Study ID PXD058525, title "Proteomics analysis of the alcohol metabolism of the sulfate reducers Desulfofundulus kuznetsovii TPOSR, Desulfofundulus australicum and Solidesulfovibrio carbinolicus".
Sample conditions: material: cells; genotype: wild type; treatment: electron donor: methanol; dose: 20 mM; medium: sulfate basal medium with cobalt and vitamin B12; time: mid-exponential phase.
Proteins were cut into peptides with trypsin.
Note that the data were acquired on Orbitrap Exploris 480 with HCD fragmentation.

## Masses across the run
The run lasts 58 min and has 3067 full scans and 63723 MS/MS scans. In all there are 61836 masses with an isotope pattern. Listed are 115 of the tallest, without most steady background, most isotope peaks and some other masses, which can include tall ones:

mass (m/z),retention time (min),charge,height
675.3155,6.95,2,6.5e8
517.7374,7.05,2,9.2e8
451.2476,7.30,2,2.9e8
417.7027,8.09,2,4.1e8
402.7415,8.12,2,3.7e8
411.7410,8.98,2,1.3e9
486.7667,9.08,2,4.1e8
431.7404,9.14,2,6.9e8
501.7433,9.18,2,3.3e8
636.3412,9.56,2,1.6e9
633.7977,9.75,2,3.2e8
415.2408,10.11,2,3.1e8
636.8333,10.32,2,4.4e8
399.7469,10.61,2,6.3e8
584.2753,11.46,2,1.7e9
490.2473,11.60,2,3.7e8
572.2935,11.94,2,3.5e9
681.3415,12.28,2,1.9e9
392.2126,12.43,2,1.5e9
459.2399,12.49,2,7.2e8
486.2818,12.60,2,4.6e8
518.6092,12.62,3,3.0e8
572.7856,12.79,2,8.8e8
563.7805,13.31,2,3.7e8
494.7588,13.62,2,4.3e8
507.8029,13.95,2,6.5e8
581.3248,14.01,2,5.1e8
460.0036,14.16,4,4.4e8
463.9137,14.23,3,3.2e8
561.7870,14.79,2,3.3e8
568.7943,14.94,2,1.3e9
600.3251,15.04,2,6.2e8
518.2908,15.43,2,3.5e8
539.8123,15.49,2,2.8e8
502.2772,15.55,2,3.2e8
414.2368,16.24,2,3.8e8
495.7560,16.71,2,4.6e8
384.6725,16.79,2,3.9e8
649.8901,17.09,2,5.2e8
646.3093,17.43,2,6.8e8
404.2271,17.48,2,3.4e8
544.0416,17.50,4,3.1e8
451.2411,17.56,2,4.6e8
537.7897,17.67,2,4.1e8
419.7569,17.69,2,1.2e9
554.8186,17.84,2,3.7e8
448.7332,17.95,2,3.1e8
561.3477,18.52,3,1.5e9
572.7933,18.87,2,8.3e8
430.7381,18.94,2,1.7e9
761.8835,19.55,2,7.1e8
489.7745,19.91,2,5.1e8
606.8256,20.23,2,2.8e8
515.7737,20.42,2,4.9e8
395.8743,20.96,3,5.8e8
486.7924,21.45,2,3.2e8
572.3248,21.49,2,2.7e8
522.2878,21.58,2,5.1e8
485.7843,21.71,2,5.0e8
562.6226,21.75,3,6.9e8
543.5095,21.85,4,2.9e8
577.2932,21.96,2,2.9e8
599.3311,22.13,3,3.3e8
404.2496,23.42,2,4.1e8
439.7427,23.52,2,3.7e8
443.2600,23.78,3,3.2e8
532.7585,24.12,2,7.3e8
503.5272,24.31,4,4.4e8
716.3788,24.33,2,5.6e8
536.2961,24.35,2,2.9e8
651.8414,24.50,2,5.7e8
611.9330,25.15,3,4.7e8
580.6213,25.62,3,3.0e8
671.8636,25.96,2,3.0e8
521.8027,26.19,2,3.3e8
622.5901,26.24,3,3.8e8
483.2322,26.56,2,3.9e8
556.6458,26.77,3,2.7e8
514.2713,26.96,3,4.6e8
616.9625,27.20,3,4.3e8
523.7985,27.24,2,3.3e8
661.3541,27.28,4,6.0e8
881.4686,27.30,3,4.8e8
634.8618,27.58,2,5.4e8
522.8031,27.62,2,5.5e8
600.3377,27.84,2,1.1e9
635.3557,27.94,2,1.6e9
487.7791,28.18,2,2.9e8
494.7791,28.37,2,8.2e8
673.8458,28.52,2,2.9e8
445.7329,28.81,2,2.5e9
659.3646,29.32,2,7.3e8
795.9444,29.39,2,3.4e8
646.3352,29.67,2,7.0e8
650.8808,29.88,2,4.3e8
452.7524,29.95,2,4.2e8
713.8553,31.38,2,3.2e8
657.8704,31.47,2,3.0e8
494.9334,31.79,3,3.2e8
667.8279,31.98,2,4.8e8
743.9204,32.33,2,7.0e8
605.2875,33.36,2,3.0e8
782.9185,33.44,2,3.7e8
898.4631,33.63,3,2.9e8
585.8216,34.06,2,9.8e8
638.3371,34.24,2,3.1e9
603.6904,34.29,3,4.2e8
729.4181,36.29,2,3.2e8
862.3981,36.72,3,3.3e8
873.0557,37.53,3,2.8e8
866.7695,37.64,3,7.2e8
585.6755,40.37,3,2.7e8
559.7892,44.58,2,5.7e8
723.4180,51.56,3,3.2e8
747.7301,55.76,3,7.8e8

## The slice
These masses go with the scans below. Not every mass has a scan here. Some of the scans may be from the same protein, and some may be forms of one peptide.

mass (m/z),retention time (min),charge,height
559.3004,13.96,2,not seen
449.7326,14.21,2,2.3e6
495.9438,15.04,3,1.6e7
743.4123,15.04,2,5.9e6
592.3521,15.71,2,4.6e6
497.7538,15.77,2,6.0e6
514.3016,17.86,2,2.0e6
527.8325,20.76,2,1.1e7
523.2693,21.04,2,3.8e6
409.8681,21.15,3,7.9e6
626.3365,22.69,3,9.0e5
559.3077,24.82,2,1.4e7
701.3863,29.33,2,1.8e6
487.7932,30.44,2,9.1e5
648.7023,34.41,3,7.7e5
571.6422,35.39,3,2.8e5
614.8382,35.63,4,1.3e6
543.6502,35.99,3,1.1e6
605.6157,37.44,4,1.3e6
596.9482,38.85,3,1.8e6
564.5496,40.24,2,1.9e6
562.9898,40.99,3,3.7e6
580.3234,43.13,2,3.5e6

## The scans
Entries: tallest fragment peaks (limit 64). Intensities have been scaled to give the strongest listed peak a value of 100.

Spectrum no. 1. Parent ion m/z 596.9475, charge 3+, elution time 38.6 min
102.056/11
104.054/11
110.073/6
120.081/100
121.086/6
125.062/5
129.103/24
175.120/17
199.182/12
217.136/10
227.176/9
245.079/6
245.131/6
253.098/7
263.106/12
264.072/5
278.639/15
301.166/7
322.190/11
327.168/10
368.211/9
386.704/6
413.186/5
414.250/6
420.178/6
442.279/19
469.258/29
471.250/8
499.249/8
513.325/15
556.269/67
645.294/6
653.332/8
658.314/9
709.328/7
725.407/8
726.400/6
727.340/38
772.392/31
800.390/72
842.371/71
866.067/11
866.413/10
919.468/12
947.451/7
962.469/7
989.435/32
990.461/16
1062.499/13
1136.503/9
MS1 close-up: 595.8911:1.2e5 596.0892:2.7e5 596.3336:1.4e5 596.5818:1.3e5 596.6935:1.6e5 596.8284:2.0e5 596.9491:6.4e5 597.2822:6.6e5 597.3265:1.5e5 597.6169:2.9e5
Ranking:
  RPNMGPFFDEEFFR, 0.99
Labelled peaks:
102.056: imm(E)
104.054: imm(M)
120.081: imm(F)
121.086: imm(F) isotope
175.120: y1
217.136: internal PF-28
245.079: internal DE
245.131: internal PF
263.106: internal FD
278.639: b5^2+
322.190: y2
327.168: b6^2+
368.211: b3
469.258: y3
471.250: a4
499.249: b4
556.269: b5
653.332: b6
709.328: y5-18
727.340: y5
772.392: a7
800.390: b7
842.371: y6
919.468: a8
947.451: b8
989.435: y7
1062.499: b9
1136.503: y8

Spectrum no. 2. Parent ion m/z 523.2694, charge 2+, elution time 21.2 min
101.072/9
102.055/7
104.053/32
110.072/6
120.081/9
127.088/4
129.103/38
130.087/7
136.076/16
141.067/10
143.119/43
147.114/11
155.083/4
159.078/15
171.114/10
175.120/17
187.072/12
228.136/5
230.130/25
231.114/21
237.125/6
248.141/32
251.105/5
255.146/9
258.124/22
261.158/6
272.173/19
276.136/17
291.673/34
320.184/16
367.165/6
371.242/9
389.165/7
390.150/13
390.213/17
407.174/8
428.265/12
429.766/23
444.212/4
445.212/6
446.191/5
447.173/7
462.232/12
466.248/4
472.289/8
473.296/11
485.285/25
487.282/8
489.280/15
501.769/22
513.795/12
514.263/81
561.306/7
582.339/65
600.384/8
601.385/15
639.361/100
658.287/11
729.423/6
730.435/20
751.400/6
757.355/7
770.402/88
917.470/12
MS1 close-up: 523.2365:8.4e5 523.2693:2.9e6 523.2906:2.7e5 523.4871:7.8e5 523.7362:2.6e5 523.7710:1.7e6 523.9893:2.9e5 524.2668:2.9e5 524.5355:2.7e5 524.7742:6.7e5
Ranking:
  QFMGPGGVPR, 0.99
Labelled peaks:
101.072: a1
104.053: imm(M)
120.081: imm(F)
127.088: internal GP-28
155.083: internal GP
175.120: y1
248.141: a2
255.146: y2-17
258.124: b2-18
272.173: y2
276.136: b2
291.673: y6^2+
320.184: y7^2+
371.242: y3
389.165: b3-18
390.150: b3-17
407.174: b3
428.265: y4
446.191: b4-18
447.173: b4-17
485.285: y5
514.263: precursor-18^2+
582.339: y6
639.361: y7
770.402: y8
917.470: y9

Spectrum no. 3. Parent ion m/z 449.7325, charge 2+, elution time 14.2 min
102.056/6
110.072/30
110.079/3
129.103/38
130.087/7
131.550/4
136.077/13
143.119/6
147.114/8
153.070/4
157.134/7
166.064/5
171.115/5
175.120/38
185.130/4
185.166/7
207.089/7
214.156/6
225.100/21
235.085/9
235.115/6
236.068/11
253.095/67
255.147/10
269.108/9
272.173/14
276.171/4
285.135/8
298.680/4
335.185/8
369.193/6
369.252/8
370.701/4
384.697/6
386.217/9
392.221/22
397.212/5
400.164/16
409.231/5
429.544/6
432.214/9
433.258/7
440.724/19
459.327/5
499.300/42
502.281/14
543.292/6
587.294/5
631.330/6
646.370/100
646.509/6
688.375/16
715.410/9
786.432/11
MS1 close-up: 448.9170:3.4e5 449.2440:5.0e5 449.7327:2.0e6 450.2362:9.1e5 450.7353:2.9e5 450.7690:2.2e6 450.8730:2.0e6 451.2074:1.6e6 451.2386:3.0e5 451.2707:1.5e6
Ranking:
  DHFLNPR, 0.99
Labelled peaks:
110.072: imm(H)
175.120: y1
225.100: a2
235.085: b2-18
253.095: b2
255.147: y2-17
272.173: y2
285.135: internal HF
369.193: y3-17
386.217: y3
392.221: y6^2+
400.164: b3
440.724: precursor-18^2+
499.300: y4
646.370: y5

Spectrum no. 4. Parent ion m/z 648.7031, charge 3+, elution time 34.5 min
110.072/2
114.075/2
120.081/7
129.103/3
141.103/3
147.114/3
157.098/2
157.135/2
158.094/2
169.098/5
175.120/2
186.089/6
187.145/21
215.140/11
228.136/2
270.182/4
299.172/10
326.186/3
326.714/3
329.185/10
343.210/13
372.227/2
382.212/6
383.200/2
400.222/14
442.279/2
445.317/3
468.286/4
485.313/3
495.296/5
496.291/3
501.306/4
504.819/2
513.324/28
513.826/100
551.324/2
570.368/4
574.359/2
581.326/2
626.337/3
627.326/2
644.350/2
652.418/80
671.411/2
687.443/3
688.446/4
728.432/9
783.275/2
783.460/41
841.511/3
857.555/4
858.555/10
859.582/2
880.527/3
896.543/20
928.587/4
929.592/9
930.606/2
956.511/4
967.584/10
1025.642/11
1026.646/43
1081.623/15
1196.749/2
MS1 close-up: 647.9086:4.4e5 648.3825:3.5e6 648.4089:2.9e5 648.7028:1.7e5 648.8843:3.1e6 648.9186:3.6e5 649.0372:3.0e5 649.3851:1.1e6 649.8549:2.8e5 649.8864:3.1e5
Ranking:
  ALTNKDIAEFLGGLPKEK, 0.90
Labelled peaks:
120.081: imm(F)
129.103: y1-18
147.114: y1
157.135: a2
372.227: a4
382.212: b4-18
383.200: b4-17
400.222: b4
501.306: y4
671.411: y6
728.432: y7
841.511: y8
956.511: b9
Likely co-fragmented peptide: TLNALMPLVPAR (2+, m/z 648.38): y1 175.120, b2 215.140, b3 329.185, y3 343.210, y4 442.279, b6 644.350, y6 652.418, y7 783.460, y8 896.543, y9 967.584, y10 1081.623

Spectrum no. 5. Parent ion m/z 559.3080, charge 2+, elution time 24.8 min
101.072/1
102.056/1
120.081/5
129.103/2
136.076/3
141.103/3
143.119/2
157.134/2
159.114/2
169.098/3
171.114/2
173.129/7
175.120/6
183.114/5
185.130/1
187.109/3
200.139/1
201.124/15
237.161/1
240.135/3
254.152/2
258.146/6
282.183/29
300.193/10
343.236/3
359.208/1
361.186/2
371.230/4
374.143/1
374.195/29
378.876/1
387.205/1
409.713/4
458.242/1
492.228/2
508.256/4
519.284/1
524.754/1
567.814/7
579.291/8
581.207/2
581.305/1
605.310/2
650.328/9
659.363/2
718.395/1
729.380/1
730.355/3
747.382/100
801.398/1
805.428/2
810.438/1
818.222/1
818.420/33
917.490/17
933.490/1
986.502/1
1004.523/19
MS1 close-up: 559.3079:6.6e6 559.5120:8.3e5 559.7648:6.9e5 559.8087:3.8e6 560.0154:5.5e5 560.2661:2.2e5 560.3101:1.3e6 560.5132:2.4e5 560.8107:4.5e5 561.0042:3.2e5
Ranking:
  ISVAPAAFGER, 0.99
Labelled peaks:
102.056: imm(E)
120.081: imm(F)
141.103: internal AP-28
143.119: internal VA-28
159.114: internal SV-28
169.098: internal AP
171.114: internal VA
173.129: a2
175.120: y1
183.114: b2-18
187.109: internal SV
201.124: b2
240.135: internal APA
258.146: internal SVA
282.183: b3-18
300.193: b3
343.236: a4
361.186: y3
371.230: b4
374.195: y7^2+
387.205: internal PAAF
409.713: y8^2+
508.256: y4
579.291: y5
650.328: y6
730.355: y7-17
747.382: y7
801.398: y8-17
818.420: y8
917.490: y9
986.502: y10-18
1004.523: y10

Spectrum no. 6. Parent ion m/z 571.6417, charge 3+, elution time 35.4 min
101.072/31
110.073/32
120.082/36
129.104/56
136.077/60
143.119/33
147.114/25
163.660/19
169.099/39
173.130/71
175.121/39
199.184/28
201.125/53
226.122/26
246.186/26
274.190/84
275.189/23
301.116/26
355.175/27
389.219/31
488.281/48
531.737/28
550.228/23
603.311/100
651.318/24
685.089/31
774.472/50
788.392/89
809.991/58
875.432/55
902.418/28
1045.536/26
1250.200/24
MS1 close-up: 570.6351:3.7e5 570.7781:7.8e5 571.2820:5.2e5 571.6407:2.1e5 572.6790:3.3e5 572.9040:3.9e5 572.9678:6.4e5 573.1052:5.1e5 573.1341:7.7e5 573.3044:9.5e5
Ranking:
  VTPAWLGLSGQDVDVR, 0.99
Labelled peaks:
101.072: imm(Q)
169.099: internal PA
173.130: a2
175.121: y1
201.125: b2
274.190: y2
301.116: internal GQD
389.219: y3
488.281: y4
603.311: y5
788.392: y7
875.432: y8
1045.536: y10

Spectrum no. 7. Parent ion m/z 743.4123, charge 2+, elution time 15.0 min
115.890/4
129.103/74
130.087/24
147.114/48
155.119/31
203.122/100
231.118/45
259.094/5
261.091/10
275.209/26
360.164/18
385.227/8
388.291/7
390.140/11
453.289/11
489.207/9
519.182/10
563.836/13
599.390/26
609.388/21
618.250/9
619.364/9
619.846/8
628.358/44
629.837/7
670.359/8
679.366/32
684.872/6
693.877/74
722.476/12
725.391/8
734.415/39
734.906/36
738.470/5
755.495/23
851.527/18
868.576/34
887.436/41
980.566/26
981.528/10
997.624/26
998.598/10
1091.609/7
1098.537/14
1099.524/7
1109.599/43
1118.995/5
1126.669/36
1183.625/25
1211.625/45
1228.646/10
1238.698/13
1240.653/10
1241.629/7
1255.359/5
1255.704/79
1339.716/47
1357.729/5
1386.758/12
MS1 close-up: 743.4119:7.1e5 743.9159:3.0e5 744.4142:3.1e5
Ranking:
  VMEEEIRPNLKK, 0.99
Labelled peaks:
129.103: y1-18
130.087: y1-17
147.114: y1
203.122: a2
231.118: b2
259.094: internal EE
261.091: internal ME
275.209: y2
360.164: b3
388.291: y3
489.207: b4
519.182: internal MEEE
563.836: y9^2+
599.390: y5
618.250: b5
619.364: y10-18^2+
619.846: y10-17^2+
628.358: y10^2+
670.359: b11^2+
684.872: y11-18^2+
693.877: y11^2+
734.415: precursor-18^2+
734.906: precursor-17^2+
738.470: y6-17
755.495: y6
868.576: y7
887.436: b7
997.624: y8
1098.537: b9
1126.669: y9
1183.625: a10
1211.625: b10
1238.698: y10-17
1255.704: y10
1339.716: b11
1386.758: y11

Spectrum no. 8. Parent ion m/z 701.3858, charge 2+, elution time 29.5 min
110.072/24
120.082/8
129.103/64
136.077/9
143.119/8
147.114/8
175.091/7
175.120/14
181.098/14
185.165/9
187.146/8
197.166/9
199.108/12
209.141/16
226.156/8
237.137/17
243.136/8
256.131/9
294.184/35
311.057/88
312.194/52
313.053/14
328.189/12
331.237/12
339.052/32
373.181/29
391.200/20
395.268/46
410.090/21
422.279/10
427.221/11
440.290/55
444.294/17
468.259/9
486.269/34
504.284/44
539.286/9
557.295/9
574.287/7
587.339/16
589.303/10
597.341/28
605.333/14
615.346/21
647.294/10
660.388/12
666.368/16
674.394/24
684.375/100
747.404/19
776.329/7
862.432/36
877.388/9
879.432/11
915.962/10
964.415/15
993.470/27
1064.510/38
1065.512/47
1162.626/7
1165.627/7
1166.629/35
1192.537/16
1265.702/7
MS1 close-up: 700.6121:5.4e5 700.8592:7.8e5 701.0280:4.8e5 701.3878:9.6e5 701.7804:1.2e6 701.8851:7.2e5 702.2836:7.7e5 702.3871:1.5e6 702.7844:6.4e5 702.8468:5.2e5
Ranking: unidentified

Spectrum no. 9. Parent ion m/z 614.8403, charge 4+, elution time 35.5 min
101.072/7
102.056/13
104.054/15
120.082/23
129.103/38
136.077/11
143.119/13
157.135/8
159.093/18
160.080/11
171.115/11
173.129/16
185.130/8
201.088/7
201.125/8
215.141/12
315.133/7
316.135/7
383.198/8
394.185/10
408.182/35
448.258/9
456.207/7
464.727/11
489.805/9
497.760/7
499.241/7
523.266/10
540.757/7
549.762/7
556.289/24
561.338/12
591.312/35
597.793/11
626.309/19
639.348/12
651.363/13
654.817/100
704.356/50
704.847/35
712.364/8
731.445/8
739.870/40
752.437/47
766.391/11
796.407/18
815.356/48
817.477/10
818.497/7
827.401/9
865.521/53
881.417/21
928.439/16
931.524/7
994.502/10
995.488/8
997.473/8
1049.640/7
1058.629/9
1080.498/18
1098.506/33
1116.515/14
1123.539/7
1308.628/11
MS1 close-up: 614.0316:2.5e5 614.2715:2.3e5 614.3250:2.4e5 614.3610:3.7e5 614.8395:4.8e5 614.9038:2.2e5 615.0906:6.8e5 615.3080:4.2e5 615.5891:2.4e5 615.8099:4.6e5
Ranking:
  AGIKPGDLILAVGGAELDDKGQYR, 0.99
Labelled peaks:
101.072: a2
102.056: imm(E)
136.077: imm(Y)
143.119: internal GI-28
157.135: internal LA-28
171.115: internal GI
185.130: internal LA
201.088: internal AE
315.133: internal GGAE
383.198: internal PGDL
489.805: b10^2+
497.760: y8^2+
523.266: y4
597.793: y10^2+
626.309: y11^2+
639.348: b7
651.363: y5
654.817: y12^2+
704.356: y13^2+
739.870: y14^2+
752.437: b8
766.391: y6
796.407: y15^2+
865.521: b9
881.417: y7
994.502: y8
1049.640: b11
1123.539: y9
1308.628: y12

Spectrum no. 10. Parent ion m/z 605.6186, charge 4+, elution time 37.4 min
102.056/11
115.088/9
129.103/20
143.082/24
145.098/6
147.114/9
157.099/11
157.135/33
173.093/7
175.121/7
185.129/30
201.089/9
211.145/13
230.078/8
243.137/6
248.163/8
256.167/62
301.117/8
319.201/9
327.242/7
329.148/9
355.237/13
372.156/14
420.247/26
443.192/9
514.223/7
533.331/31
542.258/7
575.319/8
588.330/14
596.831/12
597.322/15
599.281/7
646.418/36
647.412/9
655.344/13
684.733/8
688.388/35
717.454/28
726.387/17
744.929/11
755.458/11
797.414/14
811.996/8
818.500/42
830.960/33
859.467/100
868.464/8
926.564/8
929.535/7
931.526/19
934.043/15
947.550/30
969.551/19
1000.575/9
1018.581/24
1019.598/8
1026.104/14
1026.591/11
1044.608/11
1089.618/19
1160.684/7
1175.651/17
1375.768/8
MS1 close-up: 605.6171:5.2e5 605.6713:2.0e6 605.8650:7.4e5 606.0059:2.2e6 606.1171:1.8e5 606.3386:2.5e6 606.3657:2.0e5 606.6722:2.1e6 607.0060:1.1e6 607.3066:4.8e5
Ranking:
  LAAILADELGQAAKKPLVELEVK, 0.90
Labelled peaks:
102.056: imm(E)
129.103: y1-18
147.114: y1
157.135: a2
185.129: b2
256.167: b3
755.458: y14^2+
811.996: y15^2+
926.564: y8
934.043: y17^2+
969.551: y18^2+
1026.104: y19^2+
Likely co-fragmented peptide: AALVGGDAAAAETALLTATK (3+, m/z 605.67): b2 143.082, y2 248.163, y3 319.201, b4 355.237, y4 420.247, y5 533.331, y6 646.418, b8 655.344, y7 717.454, b9 726.387, y8 818.500, y9 947.550, y10 1018.581, y11 1089.618

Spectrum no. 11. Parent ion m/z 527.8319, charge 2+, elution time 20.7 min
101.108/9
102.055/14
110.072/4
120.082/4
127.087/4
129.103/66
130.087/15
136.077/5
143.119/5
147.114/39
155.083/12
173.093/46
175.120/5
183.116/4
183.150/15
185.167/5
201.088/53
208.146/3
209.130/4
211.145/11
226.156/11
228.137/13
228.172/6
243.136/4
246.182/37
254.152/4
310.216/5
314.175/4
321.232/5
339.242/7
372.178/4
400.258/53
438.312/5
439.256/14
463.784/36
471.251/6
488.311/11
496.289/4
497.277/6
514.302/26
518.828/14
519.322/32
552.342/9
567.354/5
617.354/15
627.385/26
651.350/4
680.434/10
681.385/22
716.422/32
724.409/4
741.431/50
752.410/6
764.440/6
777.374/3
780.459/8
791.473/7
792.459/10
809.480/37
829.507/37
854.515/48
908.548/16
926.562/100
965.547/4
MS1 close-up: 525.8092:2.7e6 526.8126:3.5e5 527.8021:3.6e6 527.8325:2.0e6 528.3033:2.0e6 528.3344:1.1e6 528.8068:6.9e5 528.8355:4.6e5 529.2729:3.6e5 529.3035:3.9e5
Ranking:
  KPLVELEVK, 0.99
Labelled peaks:
101.108: a1
102.055: imm(E)
129.103: y1-18
130.087: y1-17
147.114: y1
208.146: b2-18
209.130: b2-17
211.145: b4-17^2+
226.156: b2
228.172: y2-18
243.136: internal EL
246.182: y2
310.216: internal PLV
321.232: b3-18
339.242: b3
372.178: internal ELE
438.312: b4
439.256: internal PLVE
463.784: y8^2+
471.251: internal VELE
488.311: y4
518.828: precursor-18^2+
519.322: precursor-17^2+
552.342: internal PLVEL
567.354: b5
617.354: y5
680.434: b6
681.385: internal PLVELE
716.422: y6
791.473: b7-18
792.459: b7-17
809.480: b7
829.507: y7
908.548: b8
926.562: y8
Likely co-fragmented peptide: AELNINPGVK (2+, m/z 527.80): b2 201.088, b3 314.175, y4 400.258, y5 514.302, y6 627.385, y7 741.431, y8 854.515

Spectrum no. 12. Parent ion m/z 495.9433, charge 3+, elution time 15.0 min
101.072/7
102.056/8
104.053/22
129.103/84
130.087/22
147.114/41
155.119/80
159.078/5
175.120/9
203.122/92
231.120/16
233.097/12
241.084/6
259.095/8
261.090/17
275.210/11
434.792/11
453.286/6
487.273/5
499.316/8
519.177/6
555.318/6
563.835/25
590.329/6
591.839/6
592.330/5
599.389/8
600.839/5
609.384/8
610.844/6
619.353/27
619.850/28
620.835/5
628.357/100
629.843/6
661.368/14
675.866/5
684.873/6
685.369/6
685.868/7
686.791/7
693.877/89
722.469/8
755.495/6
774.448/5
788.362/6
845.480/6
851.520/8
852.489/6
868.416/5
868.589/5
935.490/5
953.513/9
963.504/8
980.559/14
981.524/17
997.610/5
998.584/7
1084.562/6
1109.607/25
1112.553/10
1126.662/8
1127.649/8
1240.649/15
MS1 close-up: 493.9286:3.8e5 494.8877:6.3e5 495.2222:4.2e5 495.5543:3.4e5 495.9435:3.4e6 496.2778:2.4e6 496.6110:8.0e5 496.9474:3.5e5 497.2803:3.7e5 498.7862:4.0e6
Same neutral mass as scan 7, in a different charge state and at about the same time. Shared peaks include scan 7's y5, y6, y7, y8, y9, y9^2+, y10^2+ and y11^2+.
Ranking:
  VMEEEIRPNLKK, 0.99
Labelled peaks:
102.056: imm(E)
104.053: imm(M)
129.103: y1-18
130.087: y1-17
147.114: y1
203.122: a2
231.120: b2
233.097: internal ME-28
241.084: internal EE-18
259.095: internal EE
261.090: internal ME
275.210: y2
434.792: y7^2+
453.286: internal PNLK
499.316: y8^2+
519.177: internal MEEE
555.318: y9-17^2+
563.835: y9^2+
599.389: y5
619.353: y10-18^2+
619.850: y10-17^2+
628.357: y10^2+
684.873: y11-18^2+
685.369: y11-17^2+
685.868: y11-17^2+ isotope
693.877: y11^2+
755.495: y6
868.589: y7
997.610: y8
1126.662: y9

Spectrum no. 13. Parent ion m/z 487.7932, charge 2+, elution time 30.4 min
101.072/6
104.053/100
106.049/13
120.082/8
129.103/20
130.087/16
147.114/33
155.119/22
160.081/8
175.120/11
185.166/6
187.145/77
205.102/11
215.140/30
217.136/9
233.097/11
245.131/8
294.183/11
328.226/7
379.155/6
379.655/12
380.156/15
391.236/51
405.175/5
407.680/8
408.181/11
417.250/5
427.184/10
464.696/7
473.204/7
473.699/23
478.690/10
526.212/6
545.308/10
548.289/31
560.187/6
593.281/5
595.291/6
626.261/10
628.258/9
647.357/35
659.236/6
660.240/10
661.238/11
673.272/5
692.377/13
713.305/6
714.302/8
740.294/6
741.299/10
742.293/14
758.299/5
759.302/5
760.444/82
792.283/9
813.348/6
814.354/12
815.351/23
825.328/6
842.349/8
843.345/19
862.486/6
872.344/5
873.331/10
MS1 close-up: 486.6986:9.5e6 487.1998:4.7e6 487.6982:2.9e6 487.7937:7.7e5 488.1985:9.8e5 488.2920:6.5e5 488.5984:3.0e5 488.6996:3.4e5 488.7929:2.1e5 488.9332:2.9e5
Ranking:
  TILVMIER, 0.98
Labelled peaks:
104.053: imm(M)
175.120: y1
187.145: a2
215.140: b2
328.226: b3
417.250: y3
548.289: y4
647.357: y5
760.444: y6

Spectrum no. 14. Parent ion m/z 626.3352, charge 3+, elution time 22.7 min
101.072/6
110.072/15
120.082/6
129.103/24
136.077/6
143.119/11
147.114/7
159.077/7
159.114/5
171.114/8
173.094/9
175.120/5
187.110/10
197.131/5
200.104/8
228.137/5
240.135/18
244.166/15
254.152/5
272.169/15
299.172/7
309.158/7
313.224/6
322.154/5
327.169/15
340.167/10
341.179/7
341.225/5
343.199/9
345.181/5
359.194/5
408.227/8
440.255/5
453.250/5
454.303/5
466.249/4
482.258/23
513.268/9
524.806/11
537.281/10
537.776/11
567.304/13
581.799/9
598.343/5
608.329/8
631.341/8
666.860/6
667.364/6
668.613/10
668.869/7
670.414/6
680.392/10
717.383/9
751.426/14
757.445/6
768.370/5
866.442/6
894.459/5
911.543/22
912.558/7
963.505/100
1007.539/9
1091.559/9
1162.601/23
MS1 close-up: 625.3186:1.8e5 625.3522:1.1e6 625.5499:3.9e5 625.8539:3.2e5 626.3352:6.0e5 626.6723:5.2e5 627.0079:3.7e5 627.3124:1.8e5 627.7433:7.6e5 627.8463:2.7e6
Ranking:
  GTVSVTAVAQPDALTGHPR, 0.99
Labelled peaks:
101.072: imm(Q)
110.072: imm(H)
143.119: internal AV-28
159.077: b2
159.114: internal VS-28
171.114: internal AV
173.094: internal TA
175.120: y1
187.110: internal VS
200.104: internal AQ
240.135: b3-18
299.172: internal VAQ
327.169: b4-18
343.199: internal TAVA
345.181: b4
359.194: internal SVTA
466.249: y4
482.258: y9^2+
537.281: y10-18^2+
537.776: y10-17^2+
567.304: y5
581.799: y11^2+
631.341: y12^2+
666.860: y13^2+
667.364: y13^2+ isotope
680.392: y6
717.383: y14^2+
751.426: y7
866.442: y8
963.505: y9
1091.559: y10
1162.601: y11

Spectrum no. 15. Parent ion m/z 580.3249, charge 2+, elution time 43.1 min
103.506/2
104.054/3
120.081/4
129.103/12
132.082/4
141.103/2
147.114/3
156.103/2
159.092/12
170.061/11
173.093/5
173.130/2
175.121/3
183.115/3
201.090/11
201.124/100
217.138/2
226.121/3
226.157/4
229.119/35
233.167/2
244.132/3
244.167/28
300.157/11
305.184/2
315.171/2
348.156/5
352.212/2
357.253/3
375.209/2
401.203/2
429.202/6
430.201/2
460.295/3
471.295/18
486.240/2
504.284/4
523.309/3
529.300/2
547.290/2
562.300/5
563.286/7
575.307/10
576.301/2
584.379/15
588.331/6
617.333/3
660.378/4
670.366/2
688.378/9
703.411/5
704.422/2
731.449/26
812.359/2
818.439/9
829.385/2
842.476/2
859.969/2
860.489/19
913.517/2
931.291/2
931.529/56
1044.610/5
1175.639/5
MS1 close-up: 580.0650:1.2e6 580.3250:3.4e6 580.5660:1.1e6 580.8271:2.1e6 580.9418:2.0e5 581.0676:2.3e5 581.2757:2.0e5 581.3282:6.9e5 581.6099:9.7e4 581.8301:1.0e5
Ranking:
  DIAEFLGGLPK, 0.99
Labelled peaks:
120.081: imm(F)
129.103: y1-18
147.114: y1
173.093: internal AE-28
201.090: internal AE
201.124: a2
226.157: y2-18
229.119: b2
244.167: y2
300.157: b3
348.156: internal AEF
357.253: y3
401.203: a4
429.202: b4
471.295: y5
584.379: y6
731.449: y7
842.476: y8-18
860.489: y8
913.517: y9-18
931.529: y9
1044.610: y10
Likely co-fragmented peptide: WADKVGGDISIMLLDKASLER (4+, m/z 580.06): y1 175.121, y4 504.284, y6 703.411, y7 818.439, b8 829.385

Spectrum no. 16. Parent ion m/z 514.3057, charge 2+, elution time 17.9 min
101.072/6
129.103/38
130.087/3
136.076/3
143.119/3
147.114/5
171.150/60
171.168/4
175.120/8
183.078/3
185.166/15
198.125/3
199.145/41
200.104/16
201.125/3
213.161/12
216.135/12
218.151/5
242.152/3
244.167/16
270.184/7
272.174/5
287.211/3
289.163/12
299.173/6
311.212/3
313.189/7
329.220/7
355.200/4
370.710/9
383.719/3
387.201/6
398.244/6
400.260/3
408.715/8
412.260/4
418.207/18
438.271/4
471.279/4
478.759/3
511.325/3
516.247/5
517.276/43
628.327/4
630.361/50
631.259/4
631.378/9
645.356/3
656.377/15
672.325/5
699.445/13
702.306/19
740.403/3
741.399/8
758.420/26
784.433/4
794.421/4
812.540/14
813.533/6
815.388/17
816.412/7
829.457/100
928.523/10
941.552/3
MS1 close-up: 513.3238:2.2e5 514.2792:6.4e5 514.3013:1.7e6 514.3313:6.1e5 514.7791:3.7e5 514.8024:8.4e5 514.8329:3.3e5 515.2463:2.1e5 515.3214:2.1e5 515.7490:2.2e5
Ranking:
  VVAQLVEGGR, 0.90
Labelled peaks:
101.072: imm(Q)
171.150: a2
175.120: y1
185.166: internal LV-28
199.145: b2
200.104: internal AQ
213.161: internal LV
242.152: internal QL
270.184: b3
289.163: y3
299.173: internal VAQ
313.189: internal AQL
370.710: y7-18^2+
398.244: b4
412.260: internal VAQL
418.207: y4
511.325: b5
517.276: y5
630.361: y6
740.403: y7-18
741.399: y7-17
758.420: y7
829.457: y8
928.523: y9

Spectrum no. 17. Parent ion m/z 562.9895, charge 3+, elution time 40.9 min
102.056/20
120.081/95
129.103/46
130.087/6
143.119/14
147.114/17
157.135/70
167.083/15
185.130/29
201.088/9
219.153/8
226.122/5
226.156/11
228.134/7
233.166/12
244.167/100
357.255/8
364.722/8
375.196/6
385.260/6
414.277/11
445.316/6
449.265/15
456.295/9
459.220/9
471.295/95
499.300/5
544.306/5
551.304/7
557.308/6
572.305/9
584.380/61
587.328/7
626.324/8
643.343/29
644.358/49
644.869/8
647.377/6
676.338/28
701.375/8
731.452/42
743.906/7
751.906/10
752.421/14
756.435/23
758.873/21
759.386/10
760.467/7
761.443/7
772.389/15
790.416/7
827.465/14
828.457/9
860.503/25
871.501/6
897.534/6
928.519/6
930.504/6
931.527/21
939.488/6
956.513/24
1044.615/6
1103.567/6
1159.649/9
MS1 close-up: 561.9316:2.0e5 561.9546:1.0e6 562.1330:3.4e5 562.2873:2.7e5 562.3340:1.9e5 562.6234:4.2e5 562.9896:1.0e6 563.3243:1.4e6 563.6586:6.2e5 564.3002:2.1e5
Against scan 4, this peptide measures about 257.14 Da lighter. The peaks in common include scan 4's b9 and y1. Shifted by that mass: scan 4's y4 to 244.167 (y2 here), y6 to 414.277 (y4 here), y7 to 471.295 (y5 here), y8 to 584.380 (y6 here).
Ranking:
  ALTNKDIAEFLGGLPK, 0.99
Labelled peaks:
102.056: imm(E)
120.081: imm(F)
129.103: y1-18
130.087: y1-17
147.114: y1
157.135: a2
185.130: b2
201.088: internal AE
226.156: y2-18
228.134: internal LGG
244.167: y2
357.255: y3
414.277: y4
459.220: internal TNKD
471.295: y5
557.308: precursor-17^3+
584.380: y6
626.324: b6-17
643.343: b6
731.452: y7
751.906: y14^2+
756.435: b7
827.465: b8
860.503: y8
928.519: a9
931.527: y9
939.488: b9-17
956.513: b9
1044.615: y10
1103.567: b10
1159.649: y11
Likely co-fragmented peptide: GKDIVFVGGGIGMAPLR (3+, m/z 562.99): y3 385.260, y4 456.295, y6 644.358, b10 930.504

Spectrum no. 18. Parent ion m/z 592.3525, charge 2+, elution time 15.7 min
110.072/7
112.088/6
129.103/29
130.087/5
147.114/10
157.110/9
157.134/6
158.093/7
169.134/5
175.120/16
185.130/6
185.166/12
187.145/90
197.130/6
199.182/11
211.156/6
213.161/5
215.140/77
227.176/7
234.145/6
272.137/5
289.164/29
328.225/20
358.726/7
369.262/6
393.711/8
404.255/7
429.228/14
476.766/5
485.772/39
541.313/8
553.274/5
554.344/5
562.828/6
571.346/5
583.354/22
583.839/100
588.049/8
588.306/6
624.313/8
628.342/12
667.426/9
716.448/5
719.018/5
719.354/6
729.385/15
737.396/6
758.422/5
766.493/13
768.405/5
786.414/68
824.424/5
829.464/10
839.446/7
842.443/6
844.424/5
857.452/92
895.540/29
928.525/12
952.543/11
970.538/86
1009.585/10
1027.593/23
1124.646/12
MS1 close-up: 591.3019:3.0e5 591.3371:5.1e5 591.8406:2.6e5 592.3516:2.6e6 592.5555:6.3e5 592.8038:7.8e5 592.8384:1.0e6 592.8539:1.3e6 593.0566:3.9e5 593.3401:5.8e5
Against scan 16, the neutral mass is about 156.09 Da heavier. Recurring here: scan 16's y1, y3, y7, y8 and y9. Shifted by that mass: scan 16's b4 to 554.344 (b5 here), b5 to 667.426 (b6 here).
Ranking:
  RVVAQLVEGGR, 0.99
Labelled peaks:
112.088: imm(R-17)
157.110: y1-18
158.093: y1-17
175.120: y1
272.137: y3-17
289.164: y3
554.344: b5
583.839: precursor-17^2+
667.426: b6
758.422: y7
766.493: b7
829.464: y8
895.540: b8
928.525: y9
1009.585: b10
1027.593: y10

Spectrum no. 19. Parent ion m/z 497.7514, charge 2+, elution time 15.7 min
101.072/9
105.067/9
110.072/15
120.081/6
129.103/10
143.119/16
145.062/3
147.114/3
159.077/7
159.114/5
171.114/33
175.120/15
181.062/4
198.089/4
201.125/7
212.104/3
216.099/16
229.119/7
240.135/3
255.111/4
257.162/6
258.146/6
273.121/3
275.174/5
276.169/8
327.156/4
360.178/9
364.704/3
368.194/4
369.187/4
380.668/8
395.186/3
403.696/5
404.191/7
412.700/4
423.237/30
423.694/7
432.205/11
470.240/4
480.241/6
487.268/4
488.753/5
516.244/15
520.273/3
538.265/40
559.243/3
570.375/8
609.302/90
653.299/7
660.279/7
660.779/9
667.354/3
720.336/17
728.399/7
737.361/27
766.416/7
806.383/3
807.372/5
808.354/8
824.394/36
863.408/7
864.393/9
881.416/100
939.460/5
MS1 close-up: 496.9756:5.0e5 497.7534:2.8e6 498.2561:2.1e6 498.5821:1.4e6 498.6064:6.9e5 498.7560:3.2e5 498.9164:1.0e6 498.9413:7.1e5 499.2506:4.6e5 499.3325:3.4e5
Ranking:
  LGSQADFTR, 0.90
Labelled peaks:
101.072: imm(Q)
120.081: imm(F)
143.119: a2
145.062: internal GS
171.114: b2
175.120: y1
198.089: internal SQ-18
216.099: internal SQ
240.135: b3-18
255.111: internal GSQ-18
258.146: b3
273.121: internal GSQ
276.169: y2
360.178: y6-18^2+
368.194: b4-18
369.187: y6^2+
403.696: y7-18^2+
404.191: y7-17^2+
412.700: y7^2+
423.237: y3
432.205: y8-18^2+
488.753: precursor-18^2+
538.265: y4
609.302: y5
720.336: y6-17
737.361: y6
806.383: y7-18
807.372: y7-17
824.394: y7
863.408: y8-18
864.393: y8-17
881.416: y8

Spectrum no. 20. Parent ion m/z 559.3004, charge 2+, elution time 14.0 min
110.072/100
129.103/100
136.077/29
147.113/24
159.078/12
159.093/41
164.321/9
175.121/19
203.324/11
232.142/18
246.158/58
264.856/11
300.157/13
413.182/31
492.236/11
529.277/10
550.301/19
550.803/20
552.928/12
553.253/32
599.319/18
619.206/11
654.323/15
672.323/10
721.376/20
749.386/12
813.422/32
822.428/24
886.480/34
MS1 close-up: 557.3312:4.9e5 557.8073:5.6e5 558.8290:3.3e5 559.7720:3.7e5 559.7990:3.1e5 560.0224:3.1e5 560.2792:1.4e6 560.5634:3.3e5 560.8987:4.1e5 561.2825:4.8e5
Ranking: no peptide assigned

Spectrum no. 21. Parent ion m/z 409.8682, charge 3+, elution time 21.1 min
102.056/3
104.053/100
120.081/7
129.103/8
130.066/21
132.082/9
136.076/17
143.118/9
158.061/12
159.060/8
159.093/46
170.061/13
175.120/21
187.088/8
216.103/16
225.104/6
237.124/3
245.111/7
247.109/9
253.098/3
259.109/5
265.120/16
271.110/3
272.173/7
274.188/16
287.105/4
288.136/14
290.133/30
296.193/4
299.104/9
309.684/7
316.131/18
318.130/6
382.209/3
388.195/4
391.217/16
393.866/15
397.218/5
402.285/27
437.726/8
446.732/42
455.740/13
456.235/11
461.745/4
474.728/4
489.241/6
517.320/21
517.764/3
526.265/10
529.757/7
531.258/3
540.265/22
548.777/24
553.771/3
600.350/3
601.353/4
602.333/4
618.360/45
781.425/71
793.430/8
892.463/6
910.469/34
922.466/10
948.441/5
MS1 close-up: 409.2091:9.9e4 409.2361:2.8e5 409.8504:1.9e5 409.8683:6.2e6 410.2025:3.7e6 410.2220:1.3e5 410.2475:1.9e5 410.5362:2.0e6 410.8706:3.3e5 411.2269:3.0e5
Ranking:
  MWEYTDKVR, 0.99
Labelled peaks:
102.056: imm(E)
104.053: imm(M)
136.076: imm(Y)
159.093: imm(W)
175.120: y1
237.124: internal YT-28
247.109: internal YT-18
265.120: internal YT
274.188: y2
288.136: internal WE-28
290.133: a2
309.684: y5^2+
316.131: internal WE
318.130: b2
382.209: y6-18^2+
391.217: y6^2+
402.285: y3
446.732: y7-18^2+
455.740: y7^2+
540.265: y8-17^2+
548.777: y8^2+
600.350: y5-18
618.360: y5
781.425: y6
892.463: y7-18
910.469: y7

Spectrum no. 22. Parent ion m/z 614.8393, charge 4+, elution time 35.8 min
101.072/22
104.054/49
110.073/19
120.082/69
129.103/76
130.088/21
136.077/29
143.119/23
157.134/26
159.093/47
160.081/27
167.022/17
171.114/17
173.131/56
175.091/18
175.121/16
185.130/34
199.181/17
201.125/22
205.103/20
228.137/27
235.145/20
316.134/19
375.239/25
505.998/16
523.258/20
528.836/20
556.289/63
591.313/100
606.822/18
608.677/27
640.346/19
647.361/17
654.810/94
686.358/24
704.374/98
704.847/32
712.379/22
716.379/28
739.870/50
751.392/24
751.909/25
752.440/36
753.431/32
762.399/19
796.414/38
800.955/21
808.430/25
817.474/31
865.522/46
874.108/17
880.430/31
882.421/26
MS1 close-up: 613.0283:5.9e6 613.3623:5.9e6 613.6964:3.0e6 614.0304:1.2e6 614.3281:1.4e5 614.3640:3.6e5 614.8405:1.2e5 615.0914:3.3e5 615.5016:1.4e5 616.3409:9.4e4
The same precursor as scan 9 and at about the same time. The peaks in common include that scan's b8, b9, y12^2+, y14^2+ and y15^2+.
Ranking:
  AGIKPGDLILAVGGAELDDKGQYR, 0.90
Labelled peaks:
101.072: a2
136.077: imm(Y)
175.121: y1
228.137: internal AVG
654.810: y12^2+
739.870: y14^2+
752.440: b8
796.414: y15^2+
865.522: b9

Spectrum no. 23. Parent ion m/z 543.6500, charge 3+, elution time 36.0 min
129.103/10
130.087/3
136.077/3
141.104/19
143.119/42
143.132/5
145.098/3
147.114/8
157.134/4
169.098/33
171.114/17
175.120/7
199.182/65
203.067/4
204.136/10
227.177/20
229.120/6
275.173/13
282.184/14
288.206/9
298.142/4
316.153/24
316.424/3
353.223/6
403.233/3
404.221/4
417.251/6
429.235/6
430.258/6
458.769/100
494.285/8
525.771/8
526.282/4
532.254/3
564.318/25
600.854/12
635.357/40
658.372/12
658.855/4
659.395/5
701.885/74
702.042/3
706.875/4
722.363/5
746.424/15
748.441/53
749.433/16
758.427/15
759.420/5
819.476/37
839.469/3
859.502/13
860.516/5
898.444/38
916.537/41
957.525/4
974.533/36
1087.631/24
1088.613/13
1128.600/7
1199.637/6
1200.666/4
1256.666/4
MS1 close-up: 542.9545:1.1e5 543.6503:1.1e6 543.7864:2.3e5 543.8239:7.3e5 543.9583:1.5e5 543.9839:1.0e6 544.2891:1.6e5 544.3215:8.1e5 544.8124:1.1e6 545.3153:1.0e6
Ranking:
  LLSDILDISRVEAGK, 0.99
Labelled peaks:
129.103: y1-18
130.087: y1-17
147.114: y1
199.182: a2
204.136: y2
227.177: b2
275.173: y3
298.142: internal LSD-18
316.153: internal LSD
404.221: y4
429.235: b4
430.258: y8^2+
600.854: y11^2+
658.372: y12^2+
659.395: y6
701.885: y13^2+
746.424: y7
749.433: y14-18^2+
758.427: y14^2+
859.502: y8
974.533: y9
1087.631: y10
Likely co-fragmented peptide: VAPALAFLER (2+, m/z 543.82): b2 171.114, y1 175.120, y3 417.251, y4 564.318, y5 635.357, y6 748.441, y7 819.476, y8 916.537

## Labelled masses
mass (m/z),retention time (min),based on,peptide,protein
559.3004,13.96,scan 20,no label,-
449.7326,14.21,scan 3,DHFLNPR,nifU
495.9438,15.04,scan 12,VMEEEIRPNLKK,nifU
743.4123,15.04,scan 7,VMEEEIRPNLKK,nifU
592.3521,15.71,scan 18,RVVAQLVEGGR,Peptidase (A0A4V0YQG6)
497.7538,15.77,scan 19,LGSQADFTR,Peptidase (A0A4V0YQG6)
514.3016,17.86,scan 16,VVAQLVEGGR,Peptidase (A0A4V0YQG6)
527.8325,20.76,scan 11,KPLVELEVK,nifU
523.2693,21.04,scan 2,QFMGPGGVPR,Peptidase (A0A4V0YQG6)
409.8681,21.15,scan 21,MWEYTDKVR,nifU
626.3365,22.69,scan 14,GTVSVTAVAQPDALTGHPR,histidine kinase (A0A4P6HPD6)
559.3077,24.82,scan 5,ISVAPAAFGER,Peptidase (A0A4V0YQG6)
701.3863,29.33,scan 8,no label,-
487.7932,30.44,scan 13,TILVMIER,Peptidase (A0A4V0YQG6)
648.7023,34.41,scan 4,ALTNKDIAEFLGGLPKEK,nifU
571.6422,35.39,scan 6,VTPAWLGLSGQDVDVR,Peptidase (A0A4V0YQG6)
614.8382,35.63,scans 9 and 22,AGIKPGDLILAVGGAELDDKGQYR,Peptidase (A0A4V0YQG6)
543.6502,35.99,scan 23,LLSDILDISRVEAGK,histidine kinase (A0A4P6HPD6)
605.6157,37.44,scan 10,LAAILADELGQAAKKPLVELEVK,nifU
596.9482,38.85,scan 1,RPNMGPFFDEEFFR,Peptidase (A0A4V0YQG6)
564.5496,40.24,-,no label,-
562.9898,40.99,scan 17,ALTNKDIAEFLGGLPK,nifU
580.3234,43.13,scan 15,DIAEFLGGLPK,nifU

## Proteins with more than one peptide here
- Scans 1, 2, 5, 6, 9, 13, 16, 18, 19 and 22: 9 peptides of Peptidase (C3Y92_02845, A0A4V0YQG6, Solidesulfovibrio carbinolicus). These scans cover residues 65-88, 255-281, 308-331, 356-366, 416-424 and 434-441 of its 453 residues.
- Scans 3, 4, 7, 10, 11, 12, 15, 17 and 21: 8 peptides of Nitrogen fixation protein NifU (nifU, A0A4P6HJT1, Solidesulfovibrio carbinolicus). These scans cover residues 1-16, 85-102, 178-200 and 215-226 of its 281 residues.
- Scans 14 and 23: 2 peptides of histidine kinase (C3Y92_18670, A0A4P6HPD6, Solidesulfovibrio carbinolicus). These scans cover residues 685-699 and 768-786 of its 1018 residues.